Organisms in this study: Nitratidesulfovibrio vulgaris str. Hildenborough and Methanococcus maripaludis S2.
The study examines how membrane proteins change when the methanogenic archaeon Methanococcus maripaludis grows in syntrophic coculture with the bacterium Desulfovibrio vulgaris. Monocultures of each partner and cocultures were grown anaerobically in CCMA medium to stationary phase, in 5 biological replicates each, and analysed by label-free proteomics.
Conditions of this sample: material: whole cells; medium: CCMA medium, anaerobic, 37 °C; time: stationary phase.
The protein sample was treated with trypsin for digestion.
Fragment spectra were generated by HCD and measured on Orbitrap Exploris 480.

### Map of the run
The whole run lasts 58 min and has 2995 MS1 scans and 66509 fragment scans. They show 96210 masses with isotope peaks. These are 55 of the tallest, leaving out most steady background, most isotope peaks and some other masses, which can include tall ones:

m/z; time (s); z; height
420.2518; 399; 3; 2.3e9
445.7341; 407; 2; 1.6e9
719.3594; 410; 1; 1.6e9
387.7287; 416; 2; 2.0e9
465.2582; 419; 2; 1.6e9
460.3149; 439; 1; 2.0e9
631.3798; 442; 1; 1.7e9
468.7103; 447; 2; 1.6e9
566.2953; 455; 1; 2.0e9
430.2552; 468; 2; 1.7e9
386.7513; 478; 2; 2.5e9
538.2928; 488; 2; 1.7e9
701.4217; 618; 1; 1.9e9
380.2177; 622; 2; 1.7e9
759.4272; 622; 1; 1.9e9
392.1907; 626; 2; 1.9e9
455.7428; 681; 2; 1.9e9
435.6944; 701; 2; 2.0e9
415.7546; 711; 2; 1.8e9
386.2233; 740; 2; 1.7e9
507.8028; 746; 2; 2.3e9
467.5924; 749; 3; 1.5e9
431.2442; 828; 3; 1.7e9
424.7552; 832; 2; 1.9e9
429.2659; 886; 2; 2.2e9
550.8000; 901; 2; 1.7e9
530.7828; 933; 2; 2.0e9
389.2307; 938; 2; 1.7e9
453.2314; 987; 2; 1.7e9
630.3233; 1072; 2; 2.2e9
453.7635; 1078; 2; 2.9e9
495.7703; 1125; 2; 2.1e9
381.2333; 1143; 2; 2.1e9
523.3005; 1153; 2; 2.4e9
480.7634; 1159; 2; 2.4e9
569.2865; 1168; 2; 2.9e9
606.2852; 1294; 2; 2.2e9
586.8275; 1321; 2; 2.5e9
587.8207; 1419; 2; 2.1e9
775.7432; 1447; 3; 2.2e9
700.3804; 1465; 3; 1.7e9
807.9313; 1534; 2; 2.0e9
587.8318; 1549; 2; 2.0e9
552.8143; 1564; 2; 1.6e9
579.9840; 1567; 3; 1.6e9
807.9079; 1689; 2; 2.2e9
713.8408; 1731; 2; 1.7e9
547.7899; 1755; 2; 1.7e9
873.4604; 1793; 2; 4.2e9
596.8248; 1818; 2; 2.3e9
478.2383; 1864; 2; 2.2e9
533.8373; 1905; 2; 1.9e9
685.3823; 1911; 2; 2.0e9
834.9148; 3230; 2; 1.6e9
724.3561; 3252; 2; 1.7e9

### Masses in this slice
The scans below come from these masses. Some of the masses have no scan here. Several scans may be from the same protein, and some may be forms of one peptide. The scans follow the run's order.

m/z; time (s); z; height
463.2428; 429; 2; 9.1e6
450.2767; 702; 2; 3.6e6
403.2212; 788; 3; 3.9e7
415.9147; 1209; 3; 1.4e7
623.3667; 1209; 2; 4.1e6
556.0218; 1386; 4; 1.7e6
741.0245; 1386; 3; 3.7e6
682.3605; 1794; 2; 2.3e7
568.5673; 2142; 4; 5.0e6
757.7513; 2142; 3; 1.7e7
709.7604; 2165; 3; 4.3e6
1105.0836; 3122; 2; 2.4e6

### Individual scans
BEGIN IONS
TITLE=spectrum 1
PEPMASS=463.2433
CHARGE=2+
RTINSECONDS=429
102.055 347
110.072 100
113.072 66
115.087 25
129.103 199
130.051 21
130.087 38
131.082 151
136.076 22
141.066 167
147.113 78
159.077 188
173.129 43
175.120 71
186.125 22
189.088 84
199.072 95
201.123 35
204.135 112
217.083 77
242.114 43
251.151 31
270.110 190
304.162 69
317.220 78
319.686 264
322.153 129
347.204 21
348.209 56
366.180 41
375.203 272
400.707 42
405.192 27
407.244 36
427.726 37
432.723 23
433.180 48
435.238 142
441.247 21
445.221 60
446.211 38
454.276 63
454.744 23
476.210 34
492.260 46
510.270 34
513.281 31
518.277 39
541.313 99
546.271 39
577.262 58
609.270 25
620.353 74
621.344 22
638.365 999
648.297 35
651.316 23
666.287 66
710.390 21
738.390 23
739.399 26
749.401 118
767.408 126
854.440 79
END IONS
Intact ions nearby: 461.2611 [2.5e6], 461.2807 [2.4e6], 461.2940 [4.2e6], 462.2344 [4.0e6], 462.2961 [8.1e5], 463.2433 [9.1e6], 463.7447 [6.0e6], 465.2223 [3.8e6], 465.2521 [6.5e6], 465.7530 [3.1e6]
Match: ASEPSHIGK (99%)
Source protein: Potassium uptake protein, TrkA family (DVU_1606, Q72BM9, Nitratidesulfovibrio vulgaris)
Ion assignments: 638.365 -> y6 | 102.055 -> imm(E) | 375.203 -> y7-H2O^2 | 319.686 -> y6^2 | 129.103 -> y1-H2O | 270.110 -> b3-H2O | 159.077 -> b2 | 141.066 -> b2-H2O | 131.082 -> a2 | 435.238 -> int PSHI | 322.153 -> int PSH | 767.408 -> y7 | 749.401 -> y7-H2O | 204.135 -> y2 | 110.072 -> imm(H) | 541.313 -> y5 | 199.072 -> int SE-H2O | 189.088 -> int SE-CO | 854.440 -> y8 | 147.113 -> y1 | 317.220 -> y3 | 217.083 -> int SE | 620.353 -> y6-H2O | 454.276 -> y4 | 492.260 -> int PSHIG | 130.087 -> y1-NH3 | 427.726 -> y8^2 | 251.151 -> int HI | 609.270 -> b6 | 186.125 -> y2-H2O | 621.344 -> y6-NH3

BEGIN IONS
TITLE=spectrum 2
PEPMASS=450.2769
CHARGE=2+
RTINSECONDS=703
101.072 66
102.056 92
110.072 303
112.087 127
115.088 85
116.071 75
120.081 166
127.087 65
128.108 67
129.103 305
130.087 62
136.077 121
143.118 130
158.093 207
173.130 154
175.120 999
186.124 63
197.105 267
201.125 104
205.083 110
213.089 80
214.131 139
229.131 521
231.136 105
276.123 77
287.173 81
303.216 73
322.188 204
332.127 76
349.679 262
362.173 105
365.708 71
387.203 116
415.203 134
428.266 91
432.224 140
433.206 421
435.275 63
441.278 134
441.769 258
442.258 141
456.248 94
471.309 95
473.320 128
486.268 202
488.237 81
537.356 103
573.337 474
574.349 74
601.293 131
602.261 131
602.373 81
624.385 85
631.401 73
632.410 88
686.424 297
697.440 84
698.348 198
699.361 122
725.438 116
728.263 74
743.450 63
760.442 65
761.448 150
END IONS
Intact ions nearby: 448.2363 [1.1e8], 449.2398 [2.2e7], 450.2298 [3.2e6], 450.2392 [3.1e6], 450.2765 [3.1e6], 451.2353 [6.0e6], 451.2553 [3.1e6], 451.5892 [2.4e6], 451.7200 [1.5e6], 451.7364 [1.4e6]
Match: GRLPLSTR (99%)
Source protein: Potassium uptake protein, TrkA family (DVU_1606, Q72BM9, Nitratidesulfovibrio vulgaris)
Ion assignments: 175.120 -> y1 | 573.337 -> y5 | 686.424 -> y6 | 197.105 -> b2-NH3 | 441.769 -> parent-NH3^2 | 158.093 -> y1-NH3 | 214.131 -> b2 | 441.278 -> parent-H2O^2 | 112.087 -> imm(R-NH3) | 725.438 -> b7 | 537.356 -> b5 | 624.385 -> b6 | 697.440 -> a7 | 287.173 -> y5^2

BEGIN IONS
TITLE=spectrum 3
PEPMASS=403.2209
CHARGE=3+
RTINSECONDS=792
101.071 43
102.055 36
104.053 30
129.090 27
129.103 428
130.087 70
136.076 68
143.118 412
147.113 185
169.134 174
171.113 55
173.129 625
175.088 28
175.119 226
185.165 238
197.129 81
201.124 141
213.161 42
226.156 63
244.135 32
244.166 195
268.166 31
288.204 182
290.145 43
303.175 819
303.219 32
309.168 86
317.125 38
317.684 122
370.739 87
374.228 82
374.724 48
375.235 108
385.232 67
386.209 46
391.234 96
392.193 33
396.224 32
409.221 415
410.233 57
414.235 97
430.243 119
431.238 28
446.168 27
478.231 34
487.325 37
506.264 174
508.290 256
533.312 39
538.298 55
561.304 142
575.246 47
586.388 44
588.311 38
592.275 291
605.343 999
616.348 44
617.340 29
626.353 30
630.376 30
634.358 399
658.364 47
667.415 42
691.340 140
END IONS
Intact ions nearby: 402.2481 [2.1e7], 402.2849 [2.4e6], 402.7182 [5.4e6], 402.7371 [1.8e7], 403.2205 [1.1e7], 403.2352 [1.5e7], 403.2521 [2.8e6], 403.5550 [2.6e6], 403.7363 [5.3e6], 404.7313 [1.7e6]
Match: unknown
A peptide near this m/z would explain some peaks: GLKDFPK [z=2] - 147.113 -> y1 | 171.113 -> b2 | 244.166 -> y2 | 391.234 -> y3 | 414.235 -> b4 | 506.264 -> y4 | 561.304 -> b5 | 634.358 -> y5

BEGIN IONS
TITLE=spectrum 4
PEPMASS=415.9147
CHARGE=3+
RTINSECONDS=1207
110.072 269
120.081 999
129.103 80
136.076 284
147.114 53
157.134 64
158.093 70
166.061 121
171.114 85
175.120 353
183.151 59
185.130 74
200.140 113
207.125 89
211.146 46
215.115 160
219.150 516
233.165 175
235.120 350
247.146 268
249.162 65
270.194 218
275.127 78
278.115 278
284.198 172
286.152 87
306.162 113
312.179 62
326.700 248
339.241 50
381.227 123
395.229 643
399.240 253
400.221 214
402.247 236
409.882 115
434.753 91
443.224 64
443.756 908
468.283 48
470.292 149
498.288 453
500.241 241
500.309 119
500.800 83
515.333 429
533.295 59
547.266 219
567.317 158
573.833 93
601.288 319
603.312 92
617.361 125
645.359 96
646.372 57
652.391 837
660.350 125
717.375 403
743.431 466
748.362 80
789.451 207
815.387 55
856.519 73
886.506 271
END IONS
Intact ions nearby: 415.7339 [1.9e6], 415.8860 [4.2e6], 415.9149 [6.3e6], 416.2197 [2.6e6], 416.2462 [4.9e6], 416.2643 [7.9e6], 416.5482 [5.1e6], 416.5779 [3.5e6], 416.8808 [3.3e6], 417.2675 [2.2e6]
Match: VFLPHHLGGLR (99%)
Source protein: Potassium uptake protein, TrkA family (DVU_1606, Q72BM9, Nitratidesulfovibrio vulgaris)
Ion assignments: 120.081 -> imm(F) | 443.756 -> y8^2 | 652.391 -> y6 | 395.229 -> y7^2 | 219.150 -> a2 | 515.333 -> y5 | 175.120 -> y1 | 235.120 -> int PH | 886.506 -> y8 | 110.072 -> imm(H) | 247.146 -> b2 | 326.700 -> y6^2 | 402.247 -> y4 | 789.451 -> y7 | 573.833 -> y10^2 | 207.125 -> int PH-CO | 171.114 -> int LG | 275.127 -> int HH | 158.093 -> y1-NH3 | 183.151 -> int LP-CO | 211.146 -> int LP
Probably co-isolated: RLPMFTGMHR [z=3] - 270.194 -> b2 | 312.179 -> y2 | 498.288 -> b4 | 500.241 -> y4 | 601.288 -> y5 | 645.359 -> b5 | 748.362 -> y6

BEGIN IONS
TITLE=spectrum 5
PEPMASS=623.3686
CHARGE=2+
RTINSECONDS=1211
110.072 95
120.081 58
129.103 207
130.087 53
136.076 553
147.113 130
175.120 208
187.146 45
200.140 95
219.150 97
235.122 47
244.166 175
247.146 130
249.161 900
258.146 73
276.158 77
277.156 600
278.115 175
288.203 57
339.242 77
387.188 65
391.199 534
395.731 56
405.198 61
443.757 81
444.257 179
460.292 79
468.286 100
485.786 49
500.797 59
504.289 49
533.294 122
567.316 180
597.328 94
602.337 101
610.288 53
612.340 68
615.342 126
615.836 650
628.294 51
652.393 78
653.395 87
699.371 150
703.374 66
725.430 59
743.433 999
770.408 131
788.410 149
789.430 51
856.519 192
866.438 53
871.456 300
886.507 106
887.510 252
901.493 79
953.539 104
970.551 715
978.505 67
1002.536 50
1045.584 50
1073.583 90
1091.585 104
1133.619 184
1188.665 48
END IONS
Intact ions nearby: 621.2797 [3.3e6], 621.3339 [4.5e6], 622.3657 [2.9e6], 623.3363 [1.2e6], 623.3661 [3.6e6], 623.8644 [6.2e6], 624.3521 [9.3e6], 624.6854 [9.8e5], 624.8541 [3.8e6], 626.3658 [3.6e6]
The same neutral mass as scan 4, at another charge and at about the same time. The peaks in common include scan 4's b2, y1, y6, y8 and y8^2.
Match: VFLPHHLGGLR (90%)
Source protein: Potassium uptake protein, TrkA family (DVU_1606, Q72BM9, Nitratidesulfovibrio vulgaris)
Ion assignments: 175.120 -> y1 | 247.146 -> b2 | 886.507 -> y8 | 219.150 -> a2 | 110.072 -> imm(H) | 443.757 -> y8^2 | 652.393 -> y6 | 120.081 -> imm(F) | 288.203 -> y2

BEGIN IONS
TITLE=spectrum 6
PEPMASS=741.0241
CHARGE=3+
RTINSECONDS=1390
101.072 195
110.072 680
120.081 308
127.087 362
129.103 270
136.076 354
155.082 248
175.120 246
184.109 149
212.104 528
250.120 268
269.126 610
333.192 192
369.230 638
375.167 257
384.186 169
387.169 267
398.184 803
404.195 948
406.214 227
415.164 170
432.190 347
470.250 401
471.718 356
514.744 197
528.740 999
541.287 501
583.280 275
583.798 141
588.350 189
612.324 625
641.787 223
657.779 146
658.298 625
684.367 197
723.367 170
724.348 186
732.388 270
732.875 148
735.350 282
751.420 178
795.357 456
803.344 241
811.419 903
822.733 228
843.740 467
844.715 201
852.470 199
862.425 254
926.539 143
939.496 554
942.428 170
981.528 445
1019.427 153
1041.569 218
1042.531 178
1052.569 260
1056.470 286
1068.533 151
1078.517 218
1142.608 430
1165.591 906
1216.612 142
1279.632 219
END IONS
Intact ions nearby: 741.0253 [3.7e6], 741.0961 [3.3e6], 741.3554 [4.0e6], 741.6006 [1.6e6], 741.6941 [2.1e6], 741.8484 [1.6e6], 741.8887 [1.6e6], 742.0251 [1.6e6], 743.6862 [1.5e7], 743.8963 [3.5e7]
Match: RPDGTMHFNPESTYTLQAR (99%)
Source protein: Potassium uptake protein, TrkA family (DVU_1606, Q72BM9, Nitratidesulfovibrio vulgaris)
Ion assignments: 528.740 -> b9^2 | 1165.591 -> y10 | 398.184 -> b7^2 | 110.072 -> imm(H) | 658.298 -> b6 | 939.496 -> y8 | 795.357 -> b7 | 470.250 -> y8^2 | 471.718 -> b8^2 | 136.076 -> imm(Y) | 120.081 -> imm(F) | 1056.470 -> b9 | 735.350 -> parent-NH3^3 | 175.120 -> y1 | 641.787 -> b11^2 | 1279.632 -> y11 | 101.072 -> imm(Q) | 588.350 -> y5 | 751.420 -> y6 | 942.428 -> b8 | 1068.533 -> y9
Probably co-isolated: GPNYPNYAM(+15.99)NVGHQGEYAGIAQAAHSAR [z=4] - 155.082 -> b2 | 269.126 -> b3 | 333.192 -> y3 | 432.190 -> b4 | 541.287 -> y5 | 612.324 -> y6 | 811.419 -> y8 | 981.528 -> y10 | 1052.569 -> y11

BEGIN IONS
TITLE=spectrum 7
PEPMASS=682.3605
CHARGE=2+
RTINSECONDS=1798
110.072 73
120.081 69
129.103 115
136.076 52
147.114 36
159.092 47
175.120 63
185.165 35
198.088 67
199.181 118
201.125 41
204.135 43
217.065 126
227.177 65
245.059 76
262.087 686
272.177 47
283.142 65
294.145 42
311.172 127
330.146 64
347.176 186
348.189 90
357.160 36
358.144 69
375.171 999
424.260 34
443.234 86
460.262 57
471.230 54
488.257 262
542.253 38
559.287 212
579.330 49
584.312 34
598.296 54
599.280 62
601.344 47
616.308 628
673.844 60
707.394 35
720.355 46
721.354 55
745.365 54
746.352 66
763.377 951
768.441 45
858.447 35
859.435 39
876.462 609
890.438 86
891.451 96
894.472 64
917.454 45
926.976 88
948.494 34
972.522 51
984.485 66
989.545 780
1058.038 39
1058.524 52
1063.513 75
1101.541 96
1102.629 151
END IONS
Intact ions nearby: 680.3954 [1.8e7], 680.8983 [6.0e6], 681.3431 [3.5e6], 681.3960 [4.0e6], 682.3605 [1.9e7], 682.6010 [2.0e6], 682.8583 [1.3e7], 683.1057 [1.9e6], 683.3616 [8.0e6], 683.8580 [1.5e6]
Match: M(+15.99)NILIFGPNGSGK (99%)
Source protein: Adenylate kinase (adk, Q72AR0, Nitratidesulfovibrio vulgaris)
Ion assignments: 375.171 -> b3 | 763.377 -> y8 | 989.545 -> y10 | 262.087 -> b2 | 616.308 -> y7 | 876.462 -> y9 | 488.257 -> b4 | 559.287 -> y6 | 347.176 -> a3 | 1102.629 -> y11 | 311.172 -> b3-CH4SO | 199.181 -> int IL-CO | 129.103 -> y1-H2O | 348.189 -> y4 | 245.059 -> b2-NH3 | 358.144 -> b3-NH3 | 120.081 -> imm(F) | 198.088 -> b2-CH4SO | 746.352 -> y8-NH3 | 227.177 -> int IL | 599.280 -> y7-NH3 | 673.844 -> parent-NH3^2 | 460.262 -> a4 | 745.365 -> y8-H2O | 471.230 -> b4-NH3 | 598.296 -> y7-H2O | 972.522 -> y10-NH3 | 601.344 -> b5 | 204.135 -> y2 | 859.435 -> y9-NH3 | 147.114 -> y1 | 357.160 -> b3-H2O | 858.447 -> y9-H2O | 424.260 -> b4-CH4SO | 584.312 -> b5-NH3

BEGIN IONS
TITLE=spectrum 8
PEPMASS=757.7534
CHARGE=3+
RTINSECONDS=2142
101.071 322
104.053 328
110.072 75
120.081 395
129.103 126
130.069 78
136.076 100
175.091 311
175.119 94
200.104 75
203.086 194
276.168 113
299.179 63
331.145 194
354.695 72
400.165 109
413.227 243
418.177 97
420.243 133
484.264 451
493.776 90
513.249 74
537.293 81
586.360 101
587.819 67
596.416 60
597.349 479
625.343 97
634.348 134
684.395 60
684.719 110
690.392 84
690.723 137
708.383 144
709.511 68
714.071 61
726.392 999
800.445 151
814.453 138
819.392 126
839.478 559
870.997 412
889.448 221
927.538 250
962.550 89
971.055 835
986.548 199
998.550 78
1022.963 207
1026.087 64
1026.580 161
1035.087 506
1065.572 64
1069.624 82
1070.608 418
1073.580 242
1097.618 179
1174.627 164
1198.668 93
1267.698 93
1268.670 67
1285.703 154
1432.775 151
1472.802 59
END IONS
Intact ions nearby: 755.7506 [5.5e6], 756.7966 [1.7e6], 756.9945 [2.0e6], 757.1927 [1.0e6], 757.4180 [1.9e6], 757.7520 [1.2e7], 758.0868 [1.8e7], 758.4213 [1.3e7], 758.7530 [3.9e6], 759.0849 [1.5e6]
Match: MAQSILRPTVTSFIELAHTR (99%)
Source protein: Potassium uptake protein, TrkA family (DVU_1606, Q72BM9, Nitratidesulfovibrio vulgaris)
Ion assignments: 726.392 -> y6 | 971.055 -> y17^2 | 839.478 -> y7 | 1035.087 -> y18^2 | 597.349 -> y5 | 484.264 -> y4 | 1070.608 -> y19^2 | 870.997 -> y15^2 | 120.081 -> imm(F) | 104.053 -> imm(M) | 101.071 -> imm(Q) | 175.091 -> a2 | 927.538 -> y16^2 | 413.227 -> y3 | 1073.580 -> y9 | 986.548 -> y8 | 331.145 -> b3 | 203.086 -> b2 | 1097.618 -> b10 | 1174.627 -> y10 | 1026.580 -> y18-NH3^2 | 1285.703 -> b12 | 1432.775 -> b13 | 800.445 -> b7 | 708.383 -> y6-H2O | 814.453 -> y14^2 | 690.723 -> y18^3 13C | 634.348 -> b12-H2O^2 | 420.243 -> y7^2 | 276.168 -> y2 | 400.165 -> b4-H2O | 418.177 -> b4 | 175.119 -> y1 | 1267.698 -> b12-H2O | 1198.668 -> b11 | 493.776 -> y8^2 | 690.392 -> y18^3 | 1069.624 -> a10 | 537.293 -> y9^2 | 998.550 -> b9 | 200.104 -> int AQ | 110.072 -> imm(H) | 513.249 -> b5-H2O | 354.695 -> y6-H2O^2 | 1268.670 -> b12-NH3 | 587.819 -> y10^2 | 1026.087 -> y18-H2O^2 | 299.179 -> y5^2 | 714.071 -> y19^3

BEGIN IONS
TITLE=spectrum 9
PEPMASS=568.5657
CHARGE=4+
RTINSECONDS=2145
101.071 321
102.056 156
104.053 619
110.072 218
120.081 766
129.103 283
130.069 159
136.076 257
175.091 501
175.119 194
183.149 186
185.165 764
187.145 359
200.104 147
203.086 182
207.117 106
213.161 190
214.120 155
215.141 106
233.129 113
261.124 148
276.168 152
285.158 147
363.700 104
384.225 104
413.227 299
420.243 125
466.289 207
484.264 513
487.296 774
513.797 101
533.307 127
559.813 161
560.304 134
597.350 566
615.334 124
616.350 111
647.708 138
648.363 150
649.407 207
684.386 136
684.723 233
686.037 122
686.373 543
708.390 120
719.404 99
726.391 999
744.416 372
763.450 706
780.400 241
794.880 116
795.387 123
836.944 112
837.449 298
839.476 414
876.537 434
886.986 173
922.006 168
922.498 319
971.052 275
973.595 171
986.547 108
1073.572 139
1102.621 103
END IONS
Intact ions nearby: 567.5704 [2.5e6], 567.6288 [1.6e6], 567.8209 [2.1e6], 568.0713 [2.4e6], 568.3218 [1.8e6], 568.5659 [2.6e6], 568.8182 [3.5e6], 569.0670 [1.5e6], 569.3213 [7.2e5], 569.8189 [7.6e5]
Same neutral mass as scan 8, at another charge and at about the same time. Shared peaks include that scan's y4, y5, y6, y7, y7^2, y8, y9 and y17^2.
Match: MAQSILRPTVTSFIELAHTR (99%)
Source protein: Potassium uptake protein, TrkA family (DVU_1606, Q72BM9, Nitratidesulfovibrio vulgaris)
Ion assignments: 726.391 -> y6 | 120.081 -> imm(F) | 104.053 -> imm(M) | 597.350 -> y5 | 484.264 -> y4 | 175.091 -> a2 | 839.476 -> y7 | 101.071 -> imm(Q) | 413.227 -> y3 | 971.052 -> y17^2 | 110.072 -> imm(H) | 175.119 -> y1 | 203.086 -> b2 | 102.056 -> imm(E) | 276.168 -> y2 | 1073.572 -> y9 | 647.708 -> y17^3 | 420.243 -> y7^2 | 986.547 -> y8 | 207.117 -> y3^2 | 363.700 -> y6^2

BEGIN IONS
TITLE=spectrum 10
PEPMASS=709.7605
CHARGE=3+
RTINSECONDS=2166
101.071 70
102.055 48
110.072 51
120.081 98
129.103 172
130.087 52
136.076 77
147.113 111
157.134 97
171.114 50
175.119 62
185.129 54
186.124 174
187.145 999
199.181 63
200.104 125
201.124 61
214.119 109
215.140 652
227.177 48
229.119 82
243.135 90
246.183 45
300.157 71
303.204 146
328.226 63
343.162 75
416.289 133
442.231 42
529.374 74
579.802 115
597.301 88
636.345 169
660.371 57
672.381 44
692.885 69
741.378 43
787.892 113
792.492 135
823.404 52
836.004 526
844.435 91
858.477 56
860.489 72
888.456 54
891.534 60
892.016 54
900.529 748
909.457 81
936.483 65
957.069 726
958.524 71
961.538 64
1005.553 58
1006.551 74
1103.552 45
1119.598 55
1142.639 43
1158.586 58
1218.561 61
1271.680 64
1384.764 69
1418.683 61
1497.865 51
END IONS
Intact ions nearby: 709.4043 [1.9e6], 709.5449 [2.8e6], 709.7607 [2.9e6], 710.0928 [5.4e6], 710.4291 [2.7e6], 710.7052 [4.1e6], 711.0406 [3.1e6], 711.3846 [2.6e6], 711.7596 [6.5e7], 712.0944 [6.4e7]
Match: TLIESGIRPQYNLIIIGVK (99%)
Source protein: Potassium uptake protein, TrkA family (DVU_1606, Q72BM9, Nitratidesulfovibrio vulgaris)
Ion assignments: 187.145 -> a2 | 900.529 -> y16^2 | 957.069 -> y17^2 | 215.140 -> b2 | 836.004 -> y15^2 | 129.103 -> y1-H2O | 303.204 -> y3 | 792.492 -> y14^2 | 416.289 -> y4 | 147.113 -> y1 | 243.135 -> int IE | 136.076 -> imm(Y) | 529.374 -> y5 | 101.071 -> imm(Q) | 199.181 -> int LI-CO | 328.226 -> b3 | 892.016 -> y16-NH3^2 | 130.087 -> y1-NH3 | 171.114 -> int GI | 227.177 -> int LI | 102.055 -> imm(E) | 246.183 -> y2
Probably co-isolated: NVEVIGVSIDSQFTHAAWR [z=3] - 175.119 -> y1 | 214.119 -> b2 | 343.162 -> b3 | 442.231 -> b4 | 888.456 -> y7 | 1418.683 -> y12

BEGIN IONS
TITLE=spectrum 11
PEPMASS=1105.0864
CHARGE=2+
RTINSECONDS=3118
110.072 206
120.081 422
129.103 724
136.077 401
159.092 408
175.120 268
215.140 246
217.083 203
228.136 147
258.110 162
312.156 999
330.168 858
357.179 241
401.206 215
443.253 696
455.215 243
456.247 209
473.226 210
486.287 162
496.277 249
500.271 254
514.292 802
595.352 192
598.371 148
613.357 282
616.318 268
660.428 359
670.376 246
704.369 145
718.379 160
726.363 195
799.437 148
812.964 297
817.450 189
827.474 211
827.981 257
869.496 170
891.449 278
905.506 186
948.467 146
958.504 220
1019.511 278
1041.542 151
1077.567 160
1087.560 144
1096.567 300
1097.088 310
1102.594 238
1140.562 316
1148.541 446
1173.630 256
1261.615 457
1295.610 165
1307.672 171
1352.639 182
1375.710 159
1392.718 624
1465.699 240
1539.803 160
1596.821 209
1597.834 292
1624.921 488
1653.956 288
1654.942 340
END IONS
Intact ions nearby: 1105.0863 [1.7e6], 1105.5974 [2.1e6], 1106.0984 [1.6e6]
Match: DTLIAVGFPENFKQFQEIL (90%)
Source protein: Potassium uptake protein, TrkA family (DVU_1606, Q72BM9, Nitratidesulfovibrio vulgaris)
Ion assignments: 312.156 -> b3-H2O | 330.168 -> b3 | 514.292 -> b5 | 443.253 -> b4 | 1392.718 -> y11 | 120.081 -> imm(F) | 1140.562 -> b11-NH3 | 1096.567 -> parent-NH3^2 | 1597.834 -> y13 13C | 613.357 -> b6 | 496.277 -> b5-H2O | 670.376 -> b7 | 1596.821 -> y13 | 217.083 -> b2 | 595.352 -> b6-H2O | 817.450 -> b8 | 905.506 -> y7 | 1539.803 -> y12 | 1375.710 -> y11-NH3 | 799.437 -> b8-H2O | 228.136 -> int AVG

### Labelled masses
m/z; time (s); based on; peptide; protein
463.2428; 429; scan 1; ASEPSHIGK; Potassium uptake protein, TrkA family (Q72BM9)
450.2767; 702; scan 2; GRLPLSTR; Potassium uptake protein, TrkA family (Q72BM9)
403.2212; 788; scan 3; unlabelled; -
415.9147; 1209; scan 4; VFLPHHLGGLR; Potassium uptake protein, TrkA family (Q72BM9)
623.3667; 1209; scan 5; VFLPHHLGGLR; Potassium uptake protein, TrkA family (Q72BM9)
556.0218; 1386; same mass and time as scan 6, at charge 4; RPDGTMHFNPESTYTLQAR; Potassium uptake protein, TrkA family (Q72BM9)
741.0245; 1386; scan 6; RPDGTMHFNPESTYTLQAR; Potassium uptake protein, TrkA family (Q72BM9)
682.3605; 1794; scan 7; M(+15.99)NILIFGPNGSGK; adk
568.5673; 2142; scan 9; MAQSILRPTVTSFIELAHTR; Potassium uptake protein, TrkA family (Q72BM9)
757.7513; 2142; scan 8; MAQSILRPTVTSFIELAHTR; Potassium uptake protein, TrkA family (Q72BM9)
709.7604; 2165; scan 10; TLIESGIRPQYNLIIIGVK; Potassium uptake protein, TrkA family (Q72BM9)
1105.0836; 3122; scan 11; DTLIAVGFPENFKQFQEIL; Potassium uptake protein, TrkA family (Q72BM9)

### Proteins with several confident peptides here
- Scans 1, 2, 4, 5, 6, 8, 9, 10 and 11: 7 peptides of Potassium uptake protein, TrkA family (DVU_1606, Q72BM9, Nitratidesulfovibrio vulgaris). These scans cover residues 6-13, 225-233, 242-272 and 294-350 of its 350 residues.